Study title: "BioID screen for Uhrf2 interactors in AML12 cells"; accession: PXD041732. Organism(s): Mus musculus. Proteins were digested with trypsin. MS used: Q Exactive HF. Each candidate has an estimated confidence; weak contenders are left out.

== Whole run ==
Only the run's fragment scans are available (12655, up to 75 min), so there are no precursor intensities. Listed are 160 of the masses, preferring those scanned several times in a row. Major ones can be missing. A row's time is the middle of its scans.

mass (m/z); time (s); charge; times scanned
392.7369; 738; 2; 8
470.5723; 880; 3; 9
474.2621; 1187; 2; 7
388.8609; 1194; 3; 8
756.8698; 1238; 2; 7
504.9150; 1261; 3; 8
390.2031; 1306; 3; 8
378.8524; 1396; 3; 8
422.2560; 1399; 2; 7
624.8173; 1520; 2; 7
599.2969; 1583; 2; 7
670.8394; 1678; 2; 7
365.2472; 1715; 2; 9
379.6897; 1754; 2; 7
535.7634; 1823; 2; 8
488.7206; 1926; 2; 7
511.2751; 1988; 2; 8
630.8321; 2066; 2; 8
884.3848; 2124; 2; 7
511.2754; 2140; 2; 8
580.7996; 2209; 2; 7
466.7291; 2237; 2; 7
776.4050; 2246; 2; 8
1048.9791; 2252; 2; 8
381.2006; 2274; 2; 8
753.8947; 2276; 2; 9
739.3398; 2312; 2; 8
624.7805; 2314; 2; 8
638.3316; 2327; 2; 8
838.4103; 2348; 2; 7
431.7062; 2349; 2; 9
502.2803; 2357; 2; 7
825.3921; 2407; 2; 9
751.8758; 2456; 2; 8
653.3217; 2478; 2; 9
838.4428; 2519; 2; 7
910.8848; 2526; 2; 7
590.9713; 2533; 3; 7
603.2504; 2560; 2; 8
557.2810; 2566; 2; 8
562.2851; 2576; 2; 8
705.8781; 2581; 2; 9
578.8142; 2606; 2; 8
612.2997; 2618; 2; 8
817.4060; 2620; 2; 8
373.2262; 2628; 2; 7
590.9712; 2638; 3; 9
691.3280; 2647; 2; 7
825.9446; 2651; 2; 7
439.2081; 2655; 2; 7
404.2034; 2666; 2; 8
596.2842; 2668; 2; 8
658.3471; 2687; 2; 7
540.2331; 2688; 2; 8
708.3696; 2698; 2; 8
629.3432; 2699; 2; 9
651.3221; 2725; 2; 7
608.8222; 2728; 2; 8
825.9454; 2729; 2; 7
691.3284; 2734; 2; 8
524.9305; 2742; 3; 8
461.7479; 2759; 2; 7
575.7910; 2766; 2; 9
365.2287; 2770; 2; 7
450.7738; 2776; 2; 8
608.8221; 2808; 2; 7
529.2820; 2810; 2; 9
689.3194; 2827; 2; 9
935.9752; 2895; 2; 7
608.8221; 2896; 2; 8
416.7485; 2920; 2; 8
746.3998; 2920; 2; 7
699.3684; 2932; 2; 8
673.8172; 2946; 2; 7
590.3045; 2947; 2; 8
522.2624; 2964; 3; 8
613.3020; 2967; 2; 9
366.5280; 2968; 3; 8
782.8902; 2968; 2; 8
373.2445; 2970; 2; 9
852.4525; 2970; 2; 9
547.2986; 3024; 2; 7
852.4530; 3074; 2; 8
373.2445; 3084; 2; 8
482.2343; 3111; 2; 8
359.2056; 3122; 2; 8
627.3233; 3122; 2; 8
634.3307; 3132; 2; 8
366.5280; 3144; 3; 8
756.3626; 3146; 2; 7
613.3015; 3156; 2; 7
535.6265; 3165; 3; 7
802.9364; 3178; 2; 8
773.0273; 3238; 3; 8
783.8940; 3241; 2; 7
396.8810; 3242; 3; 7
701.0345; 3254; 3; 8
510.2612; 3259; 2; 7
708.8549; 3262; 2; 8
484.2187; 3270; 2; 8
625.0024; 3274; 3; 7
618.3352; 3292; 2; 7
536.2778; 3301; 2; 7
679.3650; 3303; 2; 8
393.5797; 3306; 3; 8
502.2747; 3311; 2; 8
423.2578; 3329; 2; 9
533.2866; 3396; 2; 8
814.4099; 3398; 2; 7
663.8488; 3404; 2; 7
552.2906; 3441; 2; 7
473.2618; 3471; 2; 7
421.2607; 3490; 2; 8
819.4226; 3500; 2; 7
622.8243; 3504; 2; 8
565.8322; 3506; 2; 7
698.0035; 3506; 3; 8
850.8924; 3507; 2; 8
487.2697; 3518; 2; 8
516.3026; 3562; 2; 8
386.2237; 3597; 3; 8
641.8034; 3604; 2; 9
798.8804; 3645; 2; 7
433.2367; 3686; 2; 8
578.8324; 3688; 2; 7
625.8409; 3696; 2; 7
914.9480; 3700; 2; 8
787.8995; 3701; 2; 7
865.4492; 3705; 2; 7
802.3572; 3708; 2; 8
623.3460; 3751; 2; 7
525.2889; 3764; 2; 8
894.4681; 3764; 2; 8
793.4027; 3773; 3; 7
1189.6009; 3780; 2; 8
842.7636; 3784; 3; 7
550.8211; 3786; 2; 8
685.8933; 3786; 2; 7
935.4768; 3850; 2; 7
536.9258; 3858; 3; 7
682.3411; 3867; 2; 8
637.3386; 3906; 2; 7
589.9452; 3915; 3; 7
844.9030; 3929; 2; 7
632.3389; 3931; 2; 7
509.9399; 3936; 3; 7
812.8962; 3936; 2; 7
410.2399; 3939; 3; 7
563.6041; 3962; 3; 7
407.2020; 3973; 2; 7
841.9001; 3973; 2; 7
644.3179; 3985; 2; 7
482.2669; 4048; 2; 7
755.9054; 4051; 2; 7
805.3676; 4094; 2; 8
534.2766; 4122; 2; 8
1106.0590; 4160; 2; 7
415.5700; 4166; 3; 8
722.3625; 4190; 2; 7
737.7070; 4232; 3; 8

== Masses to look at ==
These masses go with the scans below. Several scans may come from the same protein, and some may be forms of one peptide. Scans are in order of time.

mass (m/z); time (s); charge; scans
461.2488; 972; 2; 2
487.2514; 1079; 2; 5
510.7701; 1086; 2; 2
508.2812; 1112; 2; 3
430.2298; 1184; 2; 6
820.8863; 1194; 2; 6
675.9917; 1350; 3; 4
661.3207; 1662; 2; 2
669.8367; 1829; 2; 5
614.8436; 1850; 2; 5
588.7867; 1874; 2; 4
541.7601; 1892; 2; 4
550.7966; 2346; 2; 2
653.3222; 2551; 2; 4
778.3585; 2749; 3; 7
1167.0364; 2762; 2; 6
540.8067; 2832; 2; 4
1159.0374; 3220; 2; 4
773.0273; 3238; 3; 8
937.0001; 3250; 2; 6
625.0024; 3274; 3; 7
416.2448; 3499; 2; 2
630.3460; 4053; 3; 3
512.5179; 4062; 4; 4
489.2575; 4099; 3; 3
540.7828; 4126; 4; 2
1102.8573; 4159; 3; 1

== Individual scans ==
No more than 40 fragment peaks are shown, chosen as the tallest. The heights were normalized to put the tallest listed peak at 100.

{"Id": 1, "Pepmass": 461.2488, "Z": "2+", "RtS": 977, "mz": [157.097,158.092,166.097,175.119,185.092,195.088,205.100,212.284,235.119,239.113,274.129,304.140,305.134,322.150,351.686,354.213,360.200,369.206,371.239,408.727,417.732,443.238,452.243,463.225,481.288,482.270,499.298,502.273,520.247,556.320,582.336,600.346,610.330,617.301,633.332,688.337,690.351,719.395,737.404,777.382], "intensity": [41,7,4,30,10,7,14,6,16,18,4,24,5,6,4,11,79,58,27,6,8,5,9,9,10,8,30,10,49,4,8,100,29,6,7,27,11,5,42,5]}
Marked peaks: 175.12 y1 +R, 371.24 y3 +PV, 499.30 y4 +Q, 600.35 y5 +T, 737.40 y6 +H, 369.21 y6^2, 417.73 y7^2 +P, 185.09 b2 +SP, 322.15 b3 +H, 158.09 y1-17, 354.21 y3-17, 481.29 y4-18, 482.27 y4-17, 582.34 y5-18, 719.40 y6-18, 360.20 y6-18^2, 408.73 y7-18^2, 304.14 b3-18, 157.10 a2, 452.24 p-18^2, 235.12 int(PH), 239.11 int(HT)
Likeliest peptide: SPHTQPVR [0.99]

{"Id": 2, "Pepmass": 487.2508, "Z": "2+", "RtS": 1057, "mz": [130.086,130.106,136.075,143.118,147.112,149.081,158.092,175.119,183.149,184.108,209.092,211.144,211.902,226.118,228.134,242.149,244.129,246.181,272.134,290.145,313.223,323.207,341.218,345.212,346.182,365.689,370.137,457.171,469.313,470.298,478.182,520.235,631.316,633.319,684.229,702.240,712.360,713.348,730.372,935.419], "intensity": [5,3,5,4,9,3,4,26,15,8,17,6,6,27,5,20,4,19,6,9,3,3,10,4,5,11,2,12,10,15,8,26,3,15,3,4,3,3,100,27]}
Marked peaks: 175.12 y1 +R, 290.15 y2 +D, 520.24 y4 +TE, 633.32 y5 +I, 730.37 y6 +P, 365.69 y6^2, 244.13 b2 +DK, 158.09 y1-17, 272.13 y2-18, 712.36 y6-18, 713.35 y6-17, 226.12 b2-18, 183.15 int(PI-28), 211.14 int(PI)
Likeliest peptide: DKPITEDR [0.99]

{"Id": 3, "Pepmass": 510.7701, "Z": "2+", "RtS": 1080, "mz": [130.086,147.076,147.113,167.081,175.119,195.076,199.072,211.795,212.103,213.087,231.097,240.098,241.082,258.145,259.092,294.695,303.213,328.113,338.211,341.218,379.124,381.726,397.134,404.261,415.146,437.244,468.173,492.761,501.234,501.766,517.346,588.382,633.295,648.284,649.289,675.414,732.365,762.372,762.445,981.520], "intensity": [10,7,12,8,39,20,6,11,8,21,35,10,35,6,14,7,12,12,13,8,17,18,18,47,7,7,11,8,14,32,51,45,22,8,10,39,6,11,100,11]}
Marked peaks: 175.12 y1 +R, 303.21 y2 +K, 404.26 y3 +T, 517.35 y4 +L, 588.38 y5 +A, 294.70 y5^2, 675.41 y6 +S, 338.21 y6^2, 762.45 y7 +S, 381.73 y7^2, 259.09 b2 +EE, 437.24 y8-18^2, 241.08 b2-18, 328.11 b3-18, 415.15 b4-18, 231.10 a2, 501.77 p-18^2
Likeliest peptide: EESSALTKR [0.99]

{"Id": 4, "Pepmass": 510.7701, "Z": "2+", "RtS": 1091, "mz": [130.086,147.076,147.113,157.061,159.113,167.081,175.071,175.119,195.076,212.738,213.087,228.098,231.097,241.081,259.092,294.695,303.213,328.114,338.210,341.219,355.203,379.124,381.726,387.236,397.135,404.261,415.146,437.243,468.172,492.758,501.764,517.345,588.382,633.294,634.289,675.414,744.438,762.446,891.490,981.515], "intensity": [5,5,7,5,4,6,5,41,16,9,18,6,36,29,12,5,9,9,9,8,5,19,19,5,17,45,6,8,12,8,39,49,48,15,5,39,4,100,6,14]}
Same precursor as scan 3 and at about the same time. Shared peaks include scan 3's y3, y4, y5, y5^2, y6, y6^2, y7 and y7^2.
Marked peaks: 175.12 y1 +R, 303.21 y2 +K, 404.26 y3 +T, 517.35 y4 +L, 588.38 y5 +A, 294.70 y5^2, 675.41 y6 +S, 338.21 y6^2, 762.45 y7 +S, 381.73 y7^2, 891.49 y8 +E, 259.09 b2 +EE, 387.24 y3-17, 744.44 y7-18, 437.24 y8-18^2, 241.08 b2-18, 328.11 b3-18, 415.15 b4-18, 231.10 a2, 501.76 p-18^2, 147.08 int(SS-28), 157.06 int(SS-18), 175.07 int(SS)
Likeliest peptide: EESSALTKR [0.99]

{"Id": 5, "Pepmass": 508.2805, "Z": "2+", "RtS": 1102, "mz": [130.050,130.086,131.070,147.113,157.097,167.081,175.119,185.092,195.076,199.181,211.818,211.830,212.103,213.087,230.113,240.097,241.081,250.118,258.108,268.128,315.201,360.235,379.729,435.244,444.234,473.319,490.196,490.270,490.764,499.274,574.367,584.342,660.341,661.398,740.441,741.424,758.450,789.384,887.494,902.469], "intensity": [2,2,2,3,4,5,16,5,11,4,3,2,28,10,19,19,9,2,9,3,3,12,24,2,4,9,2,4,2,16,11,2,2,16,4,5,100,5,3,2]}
Marked peaks: 175.12 y1 +R, 360.24 y3 +GK, 473.32 y4 +L, 574.37 y5 +T, 661.40 y6 +S, 758.45 y7 +P, 379.73 y7^2, 887.49 y8 +E, 258.11 b2 +QE, 740.44 y7-18, 741.42 y7-17, 435.24 y8-18^2, 240.10 b2-18, 241.08 b2-17, 230.11 a2, 499.27 p-18^2, 157.10 int(PS-28), 167.08 int(PS-18), 185.09 int(PS), 584.34 int(PSTLGK)
Likeliest peptide: QEPSTLGKR [0.99]

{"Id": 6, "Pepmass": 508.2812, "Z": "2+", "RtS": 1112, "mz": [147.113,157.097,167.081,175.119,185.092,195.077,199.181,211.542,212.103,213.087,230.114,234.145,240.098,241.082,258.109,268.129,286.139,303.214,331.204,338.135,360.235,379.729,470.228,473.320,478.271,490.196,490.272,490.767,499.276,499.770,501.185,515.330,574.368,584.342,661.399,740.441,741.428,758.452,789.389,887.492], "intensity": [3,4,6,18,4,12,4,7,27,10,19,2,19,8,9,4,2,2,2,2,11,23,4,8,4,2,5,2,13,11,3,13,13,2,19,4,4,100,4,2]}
Same precursor as scan 5 and at about the same time. The peaks in common include scan 5's y1, y3, y4, y5, y6, y7, y7^2 and y8.
Marked peaks: 175.12 y1 +R, 303.21 y2 +K, 360.24 y3 +G, 473.32 y4 +L, 574.37 y5 +T, 661.40 y6 +S, 331.20 y6^2, 758.45 y7 +P, 379.73 y7^2, 887.49 y8 +E, 258.11 b2 +QE, 740.44 y7-18, 741.43 y7-17, 240.10 b2-18, 241.08 b2-17, 338.14 b3-17, 230.11 a2, 499.28 p-18^2, 499.77 p-17^2, 157.10 int(PS-28), 167.08 int(PS-18), 185.09 int(PS), 268.13 int(PST-18), 286.14 int(PST), 584.34 int(PSTLGK)
Likeliest peptide: QEPSTLGKR [0.99]

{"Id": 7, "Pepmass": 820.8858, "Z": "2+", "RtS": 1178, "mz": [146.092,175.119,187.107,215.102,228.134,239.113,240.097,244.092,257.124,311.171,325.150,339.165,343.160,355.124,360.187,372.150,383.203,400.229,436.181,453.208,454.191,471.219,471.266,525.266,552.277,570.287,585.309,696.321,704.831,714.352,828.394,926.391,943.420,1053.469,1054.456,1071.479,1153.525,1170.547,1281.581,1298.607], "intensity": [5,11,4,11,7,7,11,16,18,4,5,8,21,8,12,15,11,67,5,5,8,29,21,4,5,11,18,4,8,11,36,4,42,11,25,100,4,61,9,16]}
Marked peaks: 175.12 y1 +R, 400.23 y3 +PQ, 471.27 y4 +A, 585.31 y5 +N, 714.35 y6 +E, 828.39 y7 +N, 943.42 y8 +D, 1071.48 y9 +Q, 1170.55 y10 +V, 1298.61 y11 +Q, 215.10 b2 +VD, 343.16 b3 +Q, 471.22 b4 +Q, 570.29 b5 +V, 383.20 y3-17, 926.39 y8-17, 1053.47 y9-18, 1054.46 y9-17, 1153.53 y10-17, 1281.58 y11-17, 704.83 y12-18^2, 325.15 b3-18, 453.21 b4-18, 454.19 b4-17, 552.28 b5-18, 187.11 a2, 228.13 int(QV), 244.09 int(DQ), 257.12 int(QQ), 372.15 int(DQQ)
Likeliest peptide: VDQQVQDNENAPQR [0.99]

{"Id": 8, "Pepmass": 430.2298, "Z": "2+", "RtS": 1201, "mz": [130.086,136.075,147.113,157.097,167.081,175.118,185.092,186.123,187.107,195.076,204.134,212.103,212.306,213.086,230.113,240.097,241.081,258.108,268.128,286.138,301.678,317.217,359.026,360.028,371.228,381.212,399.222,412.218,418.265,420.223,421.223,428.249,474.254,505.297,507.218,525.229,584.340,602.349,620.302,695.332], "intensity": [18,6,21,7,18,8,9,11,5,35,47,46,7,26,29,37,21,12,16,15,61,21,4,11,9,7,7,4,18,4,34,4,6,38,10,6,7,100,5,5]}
Compared with scan 5, this peptide measures about 156.10 Da lighter. Shared peaks include scan 5's b2. Shifted by that mass: that scan's y3 to 204.13 (y2 here), y4 to 317.22 (y3 here), y5 to 418.27 (y4 here), y6 to 505.30 (y5 here), y7 to 602.35 (y6 here).
Marked peaks: 147.11 y1 +K, 204.13 y2 +G, 317.22 y3 +L, 418.27 y4 +T, 505.30 y5 +S, 602.35 y6 +P, 301.68 y6^2, 258.11 b2 +QE, 130.09 y1-17, 186.12 y2-18, 187.11 y2-17, 584.34 y6-18, 240.10 b2-18, 241.08 b2-17, 525.23 b5-18, 695.33 b7-18, 230.11 a2, 421.22 p-18^2, 157.10 int(PS-28), 167.08 int(PS-18), 185.09 int(PS), 268.13 int(PST-18), 286.14 int(PST), 399.22 int(PSTL)
Likeliest peptide: QEPSTLGK [0.99]

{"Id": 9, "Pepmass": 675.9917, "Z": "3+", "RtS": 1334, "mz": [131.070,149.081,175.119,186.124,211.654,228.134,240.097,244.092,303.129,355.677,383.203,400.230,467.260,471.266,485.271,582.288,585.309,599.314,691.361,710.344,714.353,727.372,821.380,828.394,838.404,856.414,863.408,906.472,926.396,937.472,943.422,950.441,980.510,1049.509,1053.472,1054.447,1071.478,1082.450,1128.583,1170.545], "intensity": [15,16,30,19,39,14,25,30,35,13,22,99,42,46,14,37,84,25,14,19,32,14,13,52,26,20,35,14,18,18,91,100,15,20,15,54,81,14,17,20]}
Relative to scan 7, the neutral mass is about 385.20 Da heavier. The peaks in common include scan 7's y3, y4, y5, y6, y7, y8, y9 and y10. Moved by the same mass: scan 7's b4 to 856.41 (b7 here).
Marked peaks: 175.12 y1 +R, 400.23 y3 +PQ, 471.27 y4 +A, 585.31 y5 +N, 714.35 y6 +E, 828.39 y7 +N, 943.42 y8 +D, 1071.48 y9 +Q, 1170.55 y10 +V, 485.27 b4, 856.41 b7 +DQQ, 383.20 y3-17, 926.40 y8-17, 1053.47 y9-18, 1054.45 y9-17, 240.10 b2-18, 467.26 b4-18, 582.29 b5-18, 710.34 b6-18, 355.68 b6-18^2, 838.40 b7-18, 937.47 b8-18, 228.13 int(QV), 244.09 int(DQ)
Likeliest peptide: EQKVDQQVQDNENAPQR [0.99]

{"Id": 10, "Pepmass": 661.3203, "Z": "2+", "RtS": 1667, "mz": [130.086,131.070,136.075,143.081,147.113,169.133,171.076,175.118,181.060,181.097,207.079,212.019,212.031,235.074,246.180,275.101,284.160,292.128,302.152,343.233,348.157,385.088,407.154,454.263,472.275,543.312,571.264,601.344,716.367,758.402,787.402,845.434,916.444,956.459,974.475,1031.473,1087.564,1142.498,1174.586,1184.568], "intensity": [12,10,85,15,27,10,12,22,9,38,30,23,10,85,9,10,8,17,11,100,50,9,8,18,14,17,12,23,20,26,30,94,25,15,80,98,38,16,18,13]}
Marked peaks: 147.11 y1 +K, 246.18 y2 +V, 343.23 y3 +P, 472.28 y4 +E, 543.31 y5 +A, 758.40 y7 +SQ, 845.43 y8 +S, 974.48 y9 +E, 1087.56 y10 +L, 1174.59 y11 +S, 235.07 b2 +M(ox)S, 348.16 b3 +L, 130.09 y1-17, 454.26 y4-18, 956.46 y9-18, 171.08 b2-64, 284.16 b3-64, 207.08 a2
Likeliest peptide: M(ox)SLESSQAEPVK [0.99]
Likely co-fragmented peptide: YQDEADQNALR/2 at m/z 661.80, with 175.12 y1, 292.13 b2, 407.15 b3, 601.34 y5, 716.37 y6, 787.40 y7, 916.44 y8, 1031.47 y9

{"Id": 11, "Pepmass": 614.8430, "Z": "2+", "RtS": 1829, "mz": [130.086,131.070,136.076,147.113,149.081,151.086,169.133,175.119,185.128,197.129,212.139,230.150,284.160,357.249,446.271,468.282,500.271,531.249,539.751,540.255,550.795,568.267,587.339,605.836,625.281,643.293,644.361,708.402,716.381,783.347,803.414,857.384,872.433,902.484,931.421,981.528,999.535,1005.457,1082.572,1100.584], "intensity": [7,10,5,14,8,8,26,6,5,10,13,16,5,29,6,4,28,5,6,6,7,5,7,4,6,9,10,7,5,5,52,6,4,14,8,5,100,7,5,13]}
Marked peaks: 147.11 y1 +K, 357.25 y3 +PL, 587.34 y5 +TE, 716.38 y6 +E, 803.41 y7 +S, 902.48 y8 +V, 999.54 y9 +P, 500.27 y9^2, 1100.58 y10 +T, 550.80 y10^2, 230.15 b2 +KT, 872.43 b8, 1082.57 b10 +PL, 130.09 y1-17, 468.28 y4-18, 981.53 y9-18, 212.14 b2-18, 605.84 p-18^2, 169.13 int(PV-28), 197.13 int(PV), 284.16 int(PVS), 643.29 int(PVSETE)
Likeliest peptide: KTPVSETEPLK [0.99]

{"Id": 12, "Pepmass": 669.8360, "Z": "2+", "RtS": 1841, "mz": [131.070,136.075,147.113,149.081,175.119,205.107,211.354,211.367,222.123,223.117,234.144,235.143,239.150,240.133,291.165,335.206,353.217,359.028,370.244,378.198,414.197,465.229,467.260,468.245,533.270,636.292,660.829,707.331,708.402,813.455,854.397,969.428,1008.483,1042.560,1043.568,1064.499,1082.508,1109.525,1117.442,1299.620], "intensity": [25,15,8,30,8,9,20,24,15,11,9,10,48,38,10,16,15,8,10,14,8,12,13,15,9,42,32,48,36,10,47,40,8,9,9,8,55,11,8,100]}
Marked peaks: 147.11 y1 +K, 234.14 y2 +S, 291.17 y3 +G, 378.20 y4 +S, 465.23 y5 +S, 636.29 y7 +GN, 707.33 y8 +A, 854.40 y9 +F, 969.43 y10 +D, 1082.51 y11 +L, 370.24 b3 +QKL, 1064.50 y11-18, 239.15 b2-18, 240.13 b2-17, 353.22 b3-17, 467.26 b4-18, 468.25 b4-17, 660.83 p-18^2
Likeliest peptide: QKLDFAGNSSGSK [0.99]

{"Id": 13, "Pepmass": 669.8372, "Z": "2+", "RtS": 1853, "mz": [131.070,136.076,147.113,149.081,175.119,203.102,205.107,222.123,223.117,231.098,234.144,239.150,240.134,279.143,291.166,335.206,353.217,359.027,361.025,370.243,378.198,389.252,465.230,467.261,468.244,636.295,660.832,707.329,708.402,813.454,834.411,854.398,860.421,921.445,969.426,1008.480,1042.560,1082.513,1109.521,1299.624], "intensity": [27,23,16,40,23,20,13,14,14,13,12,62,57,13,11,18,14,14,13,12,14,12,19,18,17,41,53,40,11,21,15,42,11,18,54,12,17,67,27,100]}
The same precursor as scan 12 and at about the same time. Recurring here: that scan's y3, y4, y5, y7, y8, y9, y10 and y11.
Marked peaks: 147.11 y1 +K, 234.14 y2 +S, 291.17 y3 +G, 378.20 y4 +S, 465.23 y5 +S, 636.30 y7 +GN, 707.33 y8 +A, 854.40 y9 +F, 969.43 y10 +D, 1082.51 y11 +L, 370.24 b3 +QKL, 239.15 b2-18, 240.13 b2-17, 353.22 b3-17, 467.26 b4-18, 468.24 b4-17, 660.83 p-18^2
Likeliest peptide: QKLDFAGNSSGSK [0.99]

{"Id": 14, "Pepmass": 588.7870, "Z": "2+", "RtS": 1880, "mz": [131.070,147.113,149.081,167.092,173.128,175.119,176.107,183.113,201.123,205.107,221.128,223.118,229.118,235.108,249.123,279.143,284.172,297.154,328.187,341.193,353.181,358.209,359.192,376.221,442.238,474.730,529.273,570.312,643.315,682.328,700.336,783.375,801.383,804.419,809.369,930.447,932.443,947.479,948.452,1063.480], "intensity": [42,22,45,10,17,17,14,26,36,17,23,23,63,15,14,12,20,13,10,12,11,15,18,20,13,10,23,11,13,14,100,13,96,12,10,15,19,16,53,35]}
Marked peaks: 147.11 y1 +K, 284.17 y2 +H, 341.19 y3 +G, 442.24 y4 +T, 529.27 y5 +S, 643.32 y6 +N, 700.34 y7 +G, 801.38 y8 +T, 948.45 y9 +F, 474.73 y9^2, 1063.48 y10 +D, 229.12 b2 +LD, 682.33 y7-18, 783.38 y8-18, 930.45 y9-18, 201.12 a2, 221.13 int(FT-28), 249.12 int(FT)
Likeliest peptide: LDFTGNSTGHK [0.99]

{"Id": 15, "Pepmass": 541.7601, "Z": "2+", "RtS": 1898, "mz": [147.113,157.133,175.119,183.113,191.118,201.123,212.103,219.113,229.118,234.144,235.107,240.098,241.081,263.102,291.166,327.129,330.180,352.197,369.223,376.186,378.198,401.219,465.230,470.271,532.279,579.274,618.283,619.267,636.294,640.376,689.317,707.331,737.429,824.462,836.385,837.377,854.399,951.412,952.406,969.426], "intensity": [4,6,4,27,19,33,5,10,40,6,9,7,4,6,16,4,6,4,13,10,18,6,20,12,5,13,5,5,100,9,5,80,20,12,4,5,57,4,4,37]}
Against scan 12, the neutral mass is about 256.15 Da lighter. Shared peaks include scan 12's y2, y3, y4, y5, y7, y8, y9 and y10.
Marked peaks: 147.11 y1 +K, 234.14 y2 +S, 291.17 y3 +G, 378.20 y4 +S, 465.23 y5 +S, 579.27 y6 +N, 636.29 y7 +G, 707.33 y8 +A, 854.40 y9 +F, 969.43 y10 +D, 229.12 b2 +LD, 376.19 b3 +F, 618.28 b6 +AGN, 619.27 y7-17, 689.32 y8-18, 836.39 y9-18, 837.38 y9-17, 951.41 y10-18, 952.41 y10-17, 201.12 a2, 191.12 int(FA-28), 219.11 int(FA), 235.11 int(DF-28), 263.10 int(DF)
Likeliest peptide: LDFAGNSSGSK [0.99]
Likely co-fragmented peptide: QESPGITPPR/2 at m/z 541.29, with 175.12 y1, 369.22 y3, 470.27 y4, 640.38 y6, 737.43 y7, 824.46 y8

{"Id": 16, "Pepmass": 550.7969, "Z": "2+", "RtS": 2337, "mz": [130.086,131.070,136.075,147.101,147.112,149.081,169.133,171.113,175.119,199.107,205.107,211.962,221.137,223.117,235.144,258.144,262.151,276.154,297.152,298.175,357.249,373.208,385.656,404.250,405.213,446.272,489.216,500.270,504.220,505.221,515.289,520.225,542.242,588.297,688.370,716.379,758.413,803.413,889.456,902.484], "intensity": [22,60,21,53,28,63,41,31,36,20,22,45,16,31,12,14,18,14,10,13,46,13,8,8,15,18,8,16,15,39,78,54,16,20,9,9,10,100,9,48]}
Relative to scan 11, this peptide measures about 128.09 Da lighter. Shared peaks include that scan's y1, y3, y6, y7, y8 and y9^2.
Marked peaks: 147.11 y1 +K, 357.25 y3 +PL, 716.38 y6 +ETE, 803.41 y7 +S, 902.48 y8 +V, 500.27 y9^2 +P, 199.11 b2 +TP, 298.18 b3 +V, 130.09 y1-17, 171.11 a2
Likeliest peptide: TPVSETEPLK [0.99]

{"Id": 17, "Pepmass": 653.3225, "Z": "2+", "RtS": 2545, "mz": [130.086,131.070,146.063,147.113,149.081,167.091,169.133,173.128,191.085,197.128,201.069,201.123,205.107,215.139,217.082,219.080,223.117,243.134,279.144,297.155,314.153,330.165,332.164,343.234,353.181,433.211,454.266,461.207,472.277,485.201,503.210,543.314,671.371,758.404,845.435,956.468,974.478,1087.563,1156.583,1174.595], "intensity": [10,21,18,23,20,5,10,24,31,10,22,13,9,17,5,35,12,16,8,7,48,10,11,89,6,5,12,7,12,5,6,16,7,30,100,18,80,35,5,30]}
Relative to scan 10, the neutral mass is about 16.00 Da lighter. The peaks in common include scan 10's y3, y4, y5, y7, y8, y9, y10 and y11. Moved by the same mass: that scan's b2 to 219.08, b3 to 332.16.
Marked peaks: 147.11 y1 +K, 343.23 y3 +PV, 472.28 y4 +E, 543.31 y5 +A, 671.37 y6 +Q, 758.40 y7 +S, 845.44 y8 +S, 974.48 y9 +E, 1087.56 y10 +L, 1174.60 y11 +S, 219.08 b2 +MS, 332.16 b3 +L, 461.21 b4 +E, 130.09 y1-17, 454.27 y4-18, 956.47 y9-18, 1156.58 y11-18, 201.07 b2-18, 314.15 b3-18, 191.09 a2, 433.21 a4, 169.13 int(PV-28), 173.13 int(SL-28), 197.13 int(PV), 201.12 int(SL), 215.14 int(LE-28), 217.08 int(ES), 243.13 int(LE), 330.17 int(SLE)
Likeliest peptide: MSLESSQAEPVK [0.99]

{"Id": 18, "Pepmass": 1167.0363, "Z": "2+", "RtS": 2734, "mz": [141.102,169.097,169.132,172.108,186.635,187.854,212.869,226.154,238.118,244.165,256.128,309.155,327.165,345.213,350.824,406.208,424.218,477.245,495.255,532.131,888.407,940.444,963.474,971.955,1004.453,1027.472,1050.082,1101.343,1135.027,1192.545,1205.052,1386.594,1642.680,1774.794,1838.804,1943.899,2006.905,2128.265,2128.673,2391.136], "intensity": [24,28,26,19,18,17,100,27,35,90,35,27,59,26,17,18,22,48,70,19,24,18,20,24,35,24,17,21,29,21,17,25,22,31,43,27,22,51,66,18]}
Marked peaks: 244.17 y2 +PK, 345.21 y3 +T, 940.44 y8, 1027.47 y9 +S, 1642.68 y14, 1838.80 y16 +PV, 2006.91 y18 +PA, 169.10 b2 +AP, 327.17 b4 +GT, 424.22 b5 +P, 495.26 b6 +A, 226.15 y2-18, 963.47 y9-64, 1192.55 y11-64, 309.16 b4-18, 406.21 b5-18, 477.25 b6-18, 141.10 a2, 1135.03 p-64^2, 238.12 int(PGT-18), 256.13 int(PGT)
Likeliest peptide: APGTPAPVQEENDSTAFM(ox)ETPK [0.90]

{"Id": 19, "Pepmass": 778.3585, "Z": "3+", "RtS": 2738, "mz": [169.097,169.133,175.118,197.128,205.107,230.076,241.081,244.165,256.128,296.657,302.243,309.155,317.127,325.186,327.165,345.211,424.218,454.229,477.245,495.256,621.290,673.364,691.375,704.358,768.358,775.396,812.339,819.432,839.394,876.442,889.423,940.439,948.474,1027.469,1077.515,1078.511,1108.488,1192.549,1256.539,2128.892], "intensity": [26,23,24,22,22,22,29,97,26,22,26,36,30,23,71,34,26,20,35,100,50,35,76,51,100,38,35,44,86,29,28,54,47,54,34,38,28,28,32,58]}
Same neutral mass as scan 18, at another charge and at about the same time. Recurring here: scan 18's b2, b4, b5, b6, y2, y3, y8 and y9.
Marked peaks: 244.17 y2 +PK, 345.21 y3 +T, 621.29 y5 +M(ox)E, 768.36 y6 +F, 839.39 y7 +A, 940.44 y8 +T, 1027.47 y9 +S, 1256.54 y11 +ND, 169.10 b2 +AP, 327.17 b4 +GT, 424.22 b5 +P, 495.26 b6 +A, 691.38 b8 +PV, 819.43 b9 +Q, 948.47 b10 +E, 1077.52 b11 +E, 704.36 y6-64, 775.40 y7-64, 876.44 y8-64, 1192.55 y11-64, 309.16 b4-18, 477.25 b6-18, 673.36 b8-18, 169.13 int(PV-28), 197.13 int(PV), 230.08 int(ND), 256.13 int(PGT), 325.19 int(PVQ), 454.23 int(PVQE), 1078.51 b11+i
Likeliest peptide: APGTPAPVQEENDSTAFM(ox)ETPK [0.90]; else PAGTPAPVQEENDSTAFM(ox)ETPK [0.05]
The peaks leave doubt about the order of one residue pair.

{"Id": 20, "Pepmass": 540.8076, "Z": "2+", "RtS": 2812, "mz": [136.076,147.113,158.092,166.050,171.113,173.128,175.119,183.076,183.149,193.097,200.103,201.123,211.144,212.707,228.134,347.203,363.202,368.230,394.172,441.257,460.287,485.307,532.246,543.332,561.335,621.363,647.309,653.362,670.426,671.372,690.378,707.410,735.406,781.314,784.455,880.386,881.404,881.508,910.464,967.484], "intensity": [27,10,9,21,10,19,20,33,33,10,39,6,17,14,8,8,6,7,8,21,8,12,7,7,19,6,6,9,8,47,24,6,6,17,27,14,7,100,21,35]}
Marked peaks: 147.11 y1 +K, 485.31 y5, 671.37 y7 +EG, 784.46 y8 +L, 881.51 y9 +P, 441.26 y9^2, 200.10 b2 +AQ, 653.36 y7-18, 183.08 b2-17, 171.11 int(GL), 183.15 int(PL-28), 211.14 int(PL)
Likeliest peptide: AQPLEGPAGLK [0.99]

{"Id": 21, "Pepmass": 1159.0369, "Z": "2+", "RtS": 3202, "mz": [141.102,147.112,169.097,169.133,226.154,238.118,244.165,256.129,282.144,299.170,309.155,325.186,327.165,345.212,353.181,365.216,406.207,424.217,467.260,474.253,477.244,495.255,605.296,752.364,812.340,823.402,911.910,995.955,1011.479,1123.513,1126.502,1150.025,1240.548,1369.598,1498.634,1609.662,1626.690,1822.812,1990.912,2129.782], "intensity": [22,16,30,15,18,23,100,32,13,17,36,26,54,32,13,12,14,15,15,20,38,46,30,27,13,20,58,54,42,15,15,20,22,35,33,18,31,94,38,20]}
Relative to scan 19, this peptide measures about 15.99 Da lighter. Recurring here: that scan's b2, b4, b5, b6, y2 and y3. Moved by the same mass: scan 19's y5 to 605.30, y6 to 752.36, y7 to 823.40, y9 to 1011.48, y11 to 1240.55.
Marked peaks: 147.11 y1 +K, 244.17 y2 +P, 345.21 y3 +T, 474.25 y4 +E, 605.30 y5 +M, 752.36 y6 +F, 823.40 y7 +A, 1011.48 y9 +ST, 1126.50 y10 +D, 1240.55 y11 +N, 1369.60 y12 +E, 1498.63 y13 +E, 1626.69 y14 +Q, 1822.81 y16 +PV, 911.91 y16^2, 1990.91 y18 +PA, 995.96 y18^2, 1123.51 y21^2 +PGT, 169.10 b2 +AP, 327.17 b4 +GT, 424.22 b5 +P, 495.26 b6 +A, 226.15 y2-18, 1609.66 y14-17, 309.16 b4-18, 406.21 b5-18, 477.24 b6-18, 141.10 a2, 299.17 a4, 467.26 a6, 1150.03 p-18^2, 238.12 int(PGT-18), 256.13 int(PGT), 325.19 int(PVQ), 353.18 int(PGTP), 365.22 int(PAPV)
Likeliest peptide: APGTPAPVQEENDSTAFMETPK [0.99]

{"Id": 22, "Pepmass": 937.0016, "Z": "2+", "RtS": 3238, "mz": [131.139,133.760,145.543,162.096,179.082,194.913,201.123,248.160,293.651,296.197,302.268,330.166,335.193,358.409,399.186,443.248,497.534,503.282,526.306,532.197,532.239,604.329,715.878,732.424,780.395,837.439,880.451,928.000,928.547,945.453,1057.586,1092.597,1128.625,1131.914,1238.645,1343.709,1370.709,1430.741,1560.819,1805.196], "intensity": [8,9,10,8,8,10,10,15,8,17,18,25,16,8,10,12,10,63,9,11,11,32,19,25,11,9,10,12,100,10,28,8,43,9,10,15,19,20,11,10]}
Marked peaks: 248.16 y2 +TK, 335.19 y3 +S, 503.28 y5 +PA, 604.33 y6 +T, 732.42 y7 +K, 928.55 y9 +PV, 1057.59 y10 +E, 1128.63 y11 +A, 1343.71 y13 +SQ, 1430.74 y14 +S, 715.88 y14^2, 780.40 y15^2 +E, 880.45 y17^2 +SL, 201.12 b2 +IS, 443.25 b4 +LE, 945.45 b9, 1370.71 b13, 296.20 b3-18, 928.00 p-18^2, 330.17 int(SLE)
Likeliest peptide: ISLESSQAEPVKTPASTK [0.99]

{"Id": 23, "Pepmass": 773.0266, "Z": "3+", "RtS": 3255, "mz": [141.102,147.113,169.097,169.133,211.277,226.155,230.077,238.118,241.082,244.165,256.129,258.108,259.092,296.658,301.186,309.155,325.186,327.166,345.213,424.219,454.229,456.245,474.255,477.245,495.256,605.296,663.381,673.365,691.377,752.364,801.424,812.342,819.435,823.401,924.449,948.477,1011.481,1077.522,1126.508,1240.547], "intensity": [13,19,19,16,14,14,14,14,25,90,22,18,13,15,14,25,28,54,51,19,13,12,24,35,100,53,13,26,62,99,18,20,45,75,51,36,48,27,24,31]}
Same neutral mass as scan 21, in a different charge state. Recurring here: scan 21's y3, y4, y5, y6, y7, y9, y10 and y11.
Marked peaks: 147.11 y1 +K, 244.17 y2 +P, 345.21 y3 +T, 474.26 y4 +E, 605.30 y5 +M, 752.36 y6 +F, 823.40 y7 +A, 924.45 y8 +T, 1011.48 y9 +S, 1126.51 y10 +D, 1240.55 y11 +N, 169.10 b2 +AP, 327.17 b4 +GT, 424.22 b5 +P, 495.26 b6 +A, 691.38 b8 +PV, 819.44 b9 +Q, 948.48 b10 +E, 1077.52 b11 +E, 226.16 y2-18, 456.25 y4-18, 309.16 b4-18, 477.25 b6-18, 673.37 b8-18, 801.42 b9-18, 141.10 a2, 663.38 a8, 230.08 int(ND), 238.12 int(PGT-18), 241.08 int(EE-18), 256.13 int(PGT), 258.11 int(QE), 259.09 int(EE), 325.19 int(PVQ), 454.23 int(PVQE)
Likeliest peptide: APGTPAPVQEENDSTAFMETPK [0.85]; else PAGTPAPVQEENDSTAFMETPK [0.15]
The peaks leave doubt about the order of one residue pair.

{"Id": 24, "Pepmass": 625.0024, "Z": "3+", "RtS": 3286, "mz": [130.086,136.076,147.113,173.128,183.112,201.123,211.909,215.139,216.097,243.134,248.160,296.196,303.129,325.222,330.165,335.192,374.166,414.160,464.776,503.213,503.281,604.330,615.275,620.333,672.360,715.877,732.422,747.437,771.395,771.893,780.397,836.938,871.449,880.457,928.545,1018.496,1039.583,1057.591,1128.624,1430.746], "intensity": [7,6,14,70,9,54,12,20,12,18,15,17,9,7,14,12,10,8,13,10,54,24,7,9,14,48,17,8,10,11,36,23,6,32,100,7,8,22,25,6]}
The same neutral mass as scan 22, in a different charge state. The peaks in common include that scan's y7, y9, y10, y11, y14, y14^2, y15^2 and y17^2.
Marked peaks: 147.11 y1 +K, 248.16 y2 +T, 335.19 y3 +S, 503.28 y5 +PA, 604.33 y6 +T, 732.42 y7 +K, 928.55 y9 +PV, 464.78 y9^2, 1057.59 y10 +E, 1128.62 y11 +A, 672.36 y13^2 +SQ, 1430.75 y14 +S, 715.88 y14^2, 780.40 y15^2 +E, 836.94 y16^2 +L, 880.46 y17^2 +S, 201.12 b2 +IS, 130.09 y1-17, 1039.58 y10-18, 620.33 y12-17^2, 771.40 y15-18^2, 871.45 y17-18^2, 183.11 b2-18, 296.20 b3-18, 173.13 a2, 215.14 int(LE-28), 216.10 int(SQ), 243.13 int(LE), 303.13 int(SSQ), 325.22 int(PVK), 330.17 int(SLE), 374.17 int(SSQA), 771.89 y15-18^2+i
Likeliest peptide: ISLESSQAEPVKTPASTK [0.99]

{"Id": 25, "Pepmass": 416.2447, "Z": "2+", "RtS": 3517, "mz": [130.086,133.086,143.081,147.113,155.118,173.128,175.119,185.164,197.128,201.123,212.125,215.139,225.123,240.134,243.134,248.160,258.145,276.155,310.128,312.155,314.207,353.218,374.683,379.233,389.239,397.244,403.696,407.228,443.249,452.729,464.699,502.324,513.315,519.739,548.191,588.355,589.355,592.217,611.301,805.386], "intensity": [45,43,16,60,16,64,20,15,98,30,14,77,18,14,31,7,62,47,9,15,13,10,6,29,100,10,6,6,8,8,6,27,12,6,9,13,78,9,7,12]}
Marked peaks: 147.11 y1 +K, 276.16 y2 +E, 389.24 y3 +L, 502.32 y4 +I, 589.36 y5 +S, 243.13 b2 +EL, 443.25 b4 +SI, 130.09 y1-17, 258.15 y2-18, 225.12 b2-18, 312.16 b3-18, 215.14 a2, 173.13 int(LS-28), 201.12 int(LS), 314.21 int(LSI)
Likeliest peptide: ELSILEK [0.99]

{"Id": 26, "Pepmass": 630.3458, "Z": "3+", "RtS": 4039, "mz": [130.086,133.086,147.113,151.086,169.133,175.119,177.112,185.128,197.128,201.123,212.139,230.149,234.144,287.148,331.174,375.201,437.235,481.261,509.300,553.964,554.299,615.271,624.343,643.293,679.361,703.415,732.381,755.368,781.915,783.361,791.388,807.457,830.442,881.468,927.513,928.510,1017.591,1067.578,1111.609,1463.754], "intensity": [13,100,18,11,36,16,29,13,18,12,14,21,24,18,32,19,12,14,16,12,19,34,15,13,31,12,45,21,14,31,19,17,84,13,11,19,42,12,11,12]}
Compared with scan 11, the neutral mass is about 660.34 Da heavier. The peaks in common include that scan's b2 and y1. Shifted by that mass, divided by the ion's charge: that scan's y3 to 1017.59 (y10 here), y7 to 1463.75 (y14 here), y9^2 to 830.44 (y16^2 here).
Marked peaks: 147.11 y1 +K, 234.14 y2 +S, 679.36 y7, 807.46 y8 +K, 1017.59 y10 +PL, 509.30 y10^2, 624.34 y12^2 +TE, 1463.75 y14 +SE, 732.38 y14^2, 781.92 y15^2 +V, 830.44 y16^2 +P, 553.96 y16^3, 230.15 b2 +KT, 130.09 y1-17, 212.14 b2-18, 169.13 int(PV-28), 197.13 int(PV), 643.29 int(PVSETE), 554.30 y16^3+i
Likeliest peptide: KTPVSETEPLKTASSVSK [0.99]

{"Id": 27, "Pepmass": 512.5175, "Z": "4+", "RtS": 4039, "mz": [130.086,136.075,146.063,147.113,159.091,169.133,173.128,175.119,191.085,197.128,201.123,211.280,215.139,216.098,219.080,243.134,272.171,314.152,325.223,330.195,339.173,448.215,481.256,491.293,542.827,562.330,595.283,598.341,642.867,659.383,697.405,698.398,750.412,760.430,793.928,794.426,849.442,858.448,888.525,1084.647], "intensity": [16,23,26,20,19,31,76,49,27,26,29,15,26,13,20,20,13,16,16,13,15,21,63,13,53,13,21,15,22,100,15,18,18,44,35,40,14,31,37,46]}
Against scan 17, this peptide measures about 741.41 Da heavier. Shared peaks include scan 17's b2. Shifted by that mass: scan 17's y1 to 888.53 (y8 here), y3 to 1084.65 (y10 here).
Marked peaks: 175.12 y1 +R, 491.29 y4 +STK, 562.33 y5 +A, 659.38 y6 +P, 330.20 y6^2, 760.43 y7 +T, 888.53 y8 +K, 1084.65 y10 +PV, 542.83 y10^2, 642.87 y12^2 +AE, 750.41 y14^2 +SQ, 793.93 y15^2 +S, 858.45 y16^2 +E, 219.08 b2 +MS, 598.34 y11-18^2, 849.44 y16-18^2, 314.15 b3-18, 191.09 a2, 169.13 int(PV-28), 173.13 int(SL-28), 197.13 int(PV), 201.12 int(SL), 215.14 int(LE-28), 216.10 int(SQ), 243.13 int(LE), 325.22 int(PVK), 794.43 y15^2+i
Likeliest peptide: MSLESSQAEPVKTPASTKR [0.99]

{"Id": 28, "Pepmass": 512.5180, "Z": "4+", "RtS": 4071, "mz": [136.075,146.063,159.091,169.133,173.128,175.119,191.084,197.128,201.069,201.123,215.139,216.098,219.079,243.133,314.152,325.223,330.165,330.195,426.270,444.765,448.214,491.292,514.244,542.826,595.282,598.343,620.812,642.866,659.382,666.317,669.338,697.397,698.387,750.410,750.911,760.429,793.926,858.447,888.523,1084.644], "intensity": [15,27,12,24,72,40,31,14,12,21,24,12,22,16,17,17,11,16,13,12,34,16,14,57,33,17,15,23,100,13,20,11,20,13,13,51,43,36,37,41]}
Same precursor as scan 27. The peaks in common include scan 27's y7, y8, y10, y10^2, y12^2, y14^2, y15^2 and y16^2.
Marked peaks: 175.12 y1 +R, 491.29 y4 +STK, 659.38 y6 +PA, 330.20 y6^2, 760.43 y7 +T, 888.52 y8 +K, 444.77 y8^2, 1084.64 y10 +PV, 542.83 y10^2, 642.87 y12^2 +AE, 750.41 y14^2 +SQ, 793.93 y15^2 +S, 858.45 y16^2 +E, 219.08 b2 +MS, 598.34 y11-18^2, 698.39 y13-17^2, 201.07 b2-18, 314.15 b3-18, 191.08 a2, 169.13 int(PV-28), 173.13 int(SL-28), 197.13 int(PV), 201.12 int(SL), 215.14 int(LE-28), 216.10 int(SQ), 243.13 int(LE), 325.22 int(PVK), 330.17 int(SLE), 426.27 int(PVKT), 750.91 y14^2+i
Likeliest peptide: MSLESSQAEPVKTPASTKR [0.99]

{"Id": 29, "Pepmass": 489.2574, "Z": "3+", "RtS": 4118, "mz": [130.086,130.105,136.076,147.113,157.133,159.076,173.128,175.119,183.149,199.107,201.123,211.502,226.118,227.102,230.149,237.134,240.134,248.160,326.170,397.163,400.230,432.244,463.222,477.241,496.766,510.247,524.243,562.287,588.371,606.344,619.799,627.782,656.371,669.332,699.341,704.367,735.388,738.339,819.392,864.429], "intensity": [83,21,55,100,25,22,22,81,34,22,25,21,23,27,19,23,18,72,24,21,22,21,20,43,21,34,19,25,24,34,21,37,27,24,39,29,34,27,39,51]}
Marked peaks: 147.11 y1 +K, 248.16 y2 +T, 606.34 y6, 735.39 y7 +E, 864.43 y8 +E, 496.77 y9^2 +K, 562.29 y10^2 +M, 619.80 y11^2 +D, 669.33 y12^2 +V, 130.09 y1-17, 230.15 y2-18, 326.17 b3-17
Likeliest peptide: KVDMKEESSALTK [0.99]

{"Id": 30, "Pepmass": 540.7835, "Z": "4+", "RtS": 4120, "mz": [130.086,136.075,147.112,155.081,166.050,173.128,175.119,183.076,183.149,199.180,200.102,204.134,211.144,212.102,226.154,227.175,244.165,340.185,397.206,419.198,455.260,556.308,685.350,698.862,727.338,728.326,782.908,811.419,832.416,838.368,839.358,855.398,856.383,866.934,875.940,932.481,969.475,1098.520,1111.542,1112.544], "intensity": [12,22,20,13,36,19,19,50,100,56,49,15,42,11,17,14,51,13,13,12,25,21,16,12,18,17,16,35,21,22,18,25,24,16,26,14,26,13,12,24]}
Marked peaks: 147.11 y1 +K, 244.17 y2 +P, 455.26 y4 +PN, 556.31 y5 +T, 685.35 y6 +E, 832.42 y7 +F, 969.48 y8 +H, 1098.52 y9 +E, 698.86 y12^2 +GLK, 782.91 y14^2 +PA, 811.42 y15^2 +G, 875.94 y16^2 +E, 932.48 y17^2 +L, 200.10 b2 +AQ, 130.09 y1-17, 226.15 y2-18, 866.93 y16-18^2, 183.08 b2-17, 155.08 int(GP), 183.15 int(PL-28), 211.14 int(PL), 212.10 int(PN), 340.19 int(PLE), 397.21 int(PLEG)
Likeliest peptide: AQPLEGPAGLKEHFETPNPK [0.99]

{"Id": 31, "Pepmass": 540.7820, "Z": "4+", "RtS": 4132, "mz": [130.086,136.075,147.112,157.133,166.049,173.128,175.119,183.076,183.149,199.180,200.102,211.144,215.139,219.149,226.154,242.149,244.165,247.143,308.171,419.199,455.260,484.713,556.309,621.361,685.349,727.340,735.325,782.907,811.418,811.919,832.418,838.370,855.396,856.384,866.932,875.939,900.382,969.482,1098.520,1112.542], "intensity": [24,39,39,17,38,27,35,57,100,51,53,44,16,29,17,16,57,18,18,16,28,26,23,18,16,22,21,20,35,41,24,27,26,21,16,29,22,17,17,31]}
The same precursor as scan 30 and at about the same time. The peaks in common include scan 30's y5, y6, y7, y8, y9, y14^2, y15^2 and y16^2.
Marked peaks: 147.11 y1 +K, 244.17 y2 +P, 455.26 y4 +PN, 556.31 y5 +T, 685.35 y6 +E, 832.42 y7 +F, 969.48 y8 +H, 1098.52 y9 +E, 782.91 y14^2, 811.42 y15^2 +G, 875.94 y16^2 +E, 200.10 b2 +AQ, 130.09 y1-17, 226.15 y2-18, 866.93 y16-18^2, 183.08 b2-17, 242.15 int(AGL), 811.92 y15^2+i
Likeliest peptide: AQPLEGPAGLKEHFETPNPK [0.99]

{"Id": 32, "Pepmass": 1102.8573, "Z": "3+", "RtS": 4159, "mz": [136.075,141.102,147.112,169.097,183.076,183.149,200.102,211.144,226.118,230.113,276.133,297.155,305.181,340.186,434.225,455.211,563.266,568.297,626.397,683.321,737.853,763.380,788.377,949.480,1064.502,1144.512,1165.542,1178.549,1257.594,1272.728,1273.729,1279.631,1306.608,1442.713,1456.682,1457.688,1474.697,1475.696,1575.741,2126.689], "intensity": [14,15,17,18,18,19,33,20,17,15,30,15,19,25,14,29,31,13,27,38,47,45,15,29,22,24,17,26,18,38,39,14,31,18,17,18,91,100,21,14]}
Marked peaks: 147.11 y1 +K, 305.18 y3 +SA, 434.23 y4 +E, 563.27 y5 +E, 763.38 y7 +TV, 949.48 y9 +SV, 1064.50 y10 +D, 1178.55 y11 +N, 1306.61 y13 +GA, 1474.70 y15 +PA, 737.85 y15^2, 1575.74 y16 +T, 788.38 y16^2, 200.10 b2 +AQ, 297.16 b3 +P, 1456.68 b13, 183.08 b2-17, 141.10 int(PA-28), 169.10 int(PA), 183.15 int(PL-28), 211.14 int(PL), 226.12 int(QP), 230.11 int(QT), 276.13 int(FQ), 340.19 int(PLE), 455.21 int(PLED), 568.30 int(PLEDL), 683.32 int(PLEDLD), 1457.69 b13+i, 1475.70 y15+i
Likeliest peptide: AQPLEDLDGFQELFQTPAGANDSVTVEESAK [0.90]

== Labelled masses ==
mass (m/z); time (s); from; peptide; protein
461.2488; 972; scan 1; SPHTQPVR; Mki67
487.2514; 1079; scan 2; DKPITEDR; Mki67
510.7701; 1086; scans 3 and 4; EESSALTKR; Mki67
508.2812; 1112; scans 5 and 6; QEPSTLGKR; Mki67
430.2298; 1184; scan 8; QEPSTLGK; Mki67
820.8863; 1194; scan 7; VDQQVQDNENAPQR; Mki67
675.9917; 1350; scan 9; EQKVDQQVQDNENAPQR; Mki67
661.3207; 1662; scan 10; M(ox)SLESSQAEPVK; Mki67
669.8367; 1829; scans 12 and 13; QKLDFAGNSSGSK; Mki67
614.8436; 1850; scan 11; KTPVSETEPLK; Mki67
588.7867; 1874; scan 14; LDFTGNSTGHK; Mki67
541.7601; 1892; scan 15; LDFAGNSSGSK; Mki67
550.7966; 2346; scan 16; TPVSETEPLK; Mki67
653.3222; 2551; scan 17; MSLESSQAEPVK; Mki67
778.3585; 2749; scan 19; APGTPAPVQEENDSTAFM(ox)ETPK; Mki67
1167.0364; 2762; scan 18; APGTPAPVQEENDSTAFM(ox)ETPK; Mki67
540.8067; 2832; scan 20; AQPLEGPAGLK; Mki67
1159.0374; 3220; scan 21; APGTPAPVQEENDSTAFMETPK; Mki67
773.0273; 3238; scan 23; APGTPAPVQEENDSTAFMETPK; Mki67
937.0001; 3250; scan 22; ISLESSQAEPVKTPASTK; Mki67
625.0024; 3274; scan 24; ISLESSQAEPVKTPASTK; Mki67
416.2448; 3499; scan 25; ELSILEK; Mki67 (or a close relative)
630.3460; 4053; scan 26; KTPVSETEPLKTASSVSK; Mki67
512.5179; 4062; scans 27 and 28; MSLESSQAEPVKTPASTKR; Mki67
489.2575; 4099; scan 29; KVDMKEESSALTK; Mki67
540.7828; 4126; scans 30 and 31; AQPLEGPAGLKEHFETPNPK; Mki67
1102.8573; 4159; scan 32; AQPLEDLDGFQELFQTPAGANDSVTVEESAK; Mki67

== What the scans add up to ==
- Scans 1, 2, 3, 4, 5, 6, 7, 8, 9, 10, 11, 12, 13, 14, 15, 16, 17, 18, 19, 20, 21, 22, 23, 24, 25, 26, 27, 28, 29, 30, 31 and 32: 22 peptides of Proliferation marker protein Ki-67 (Mki67, E9PVX6). These scans cover residues 796-813, 851-867, 966-993, 1022-1035, 1114-1121, 1141-1149, 1156-1190, 1231-1248, 1262-1268, 1300-1310 and 1320-1369 of its 3177 residues. 1 of the peptides could also come from a close relative.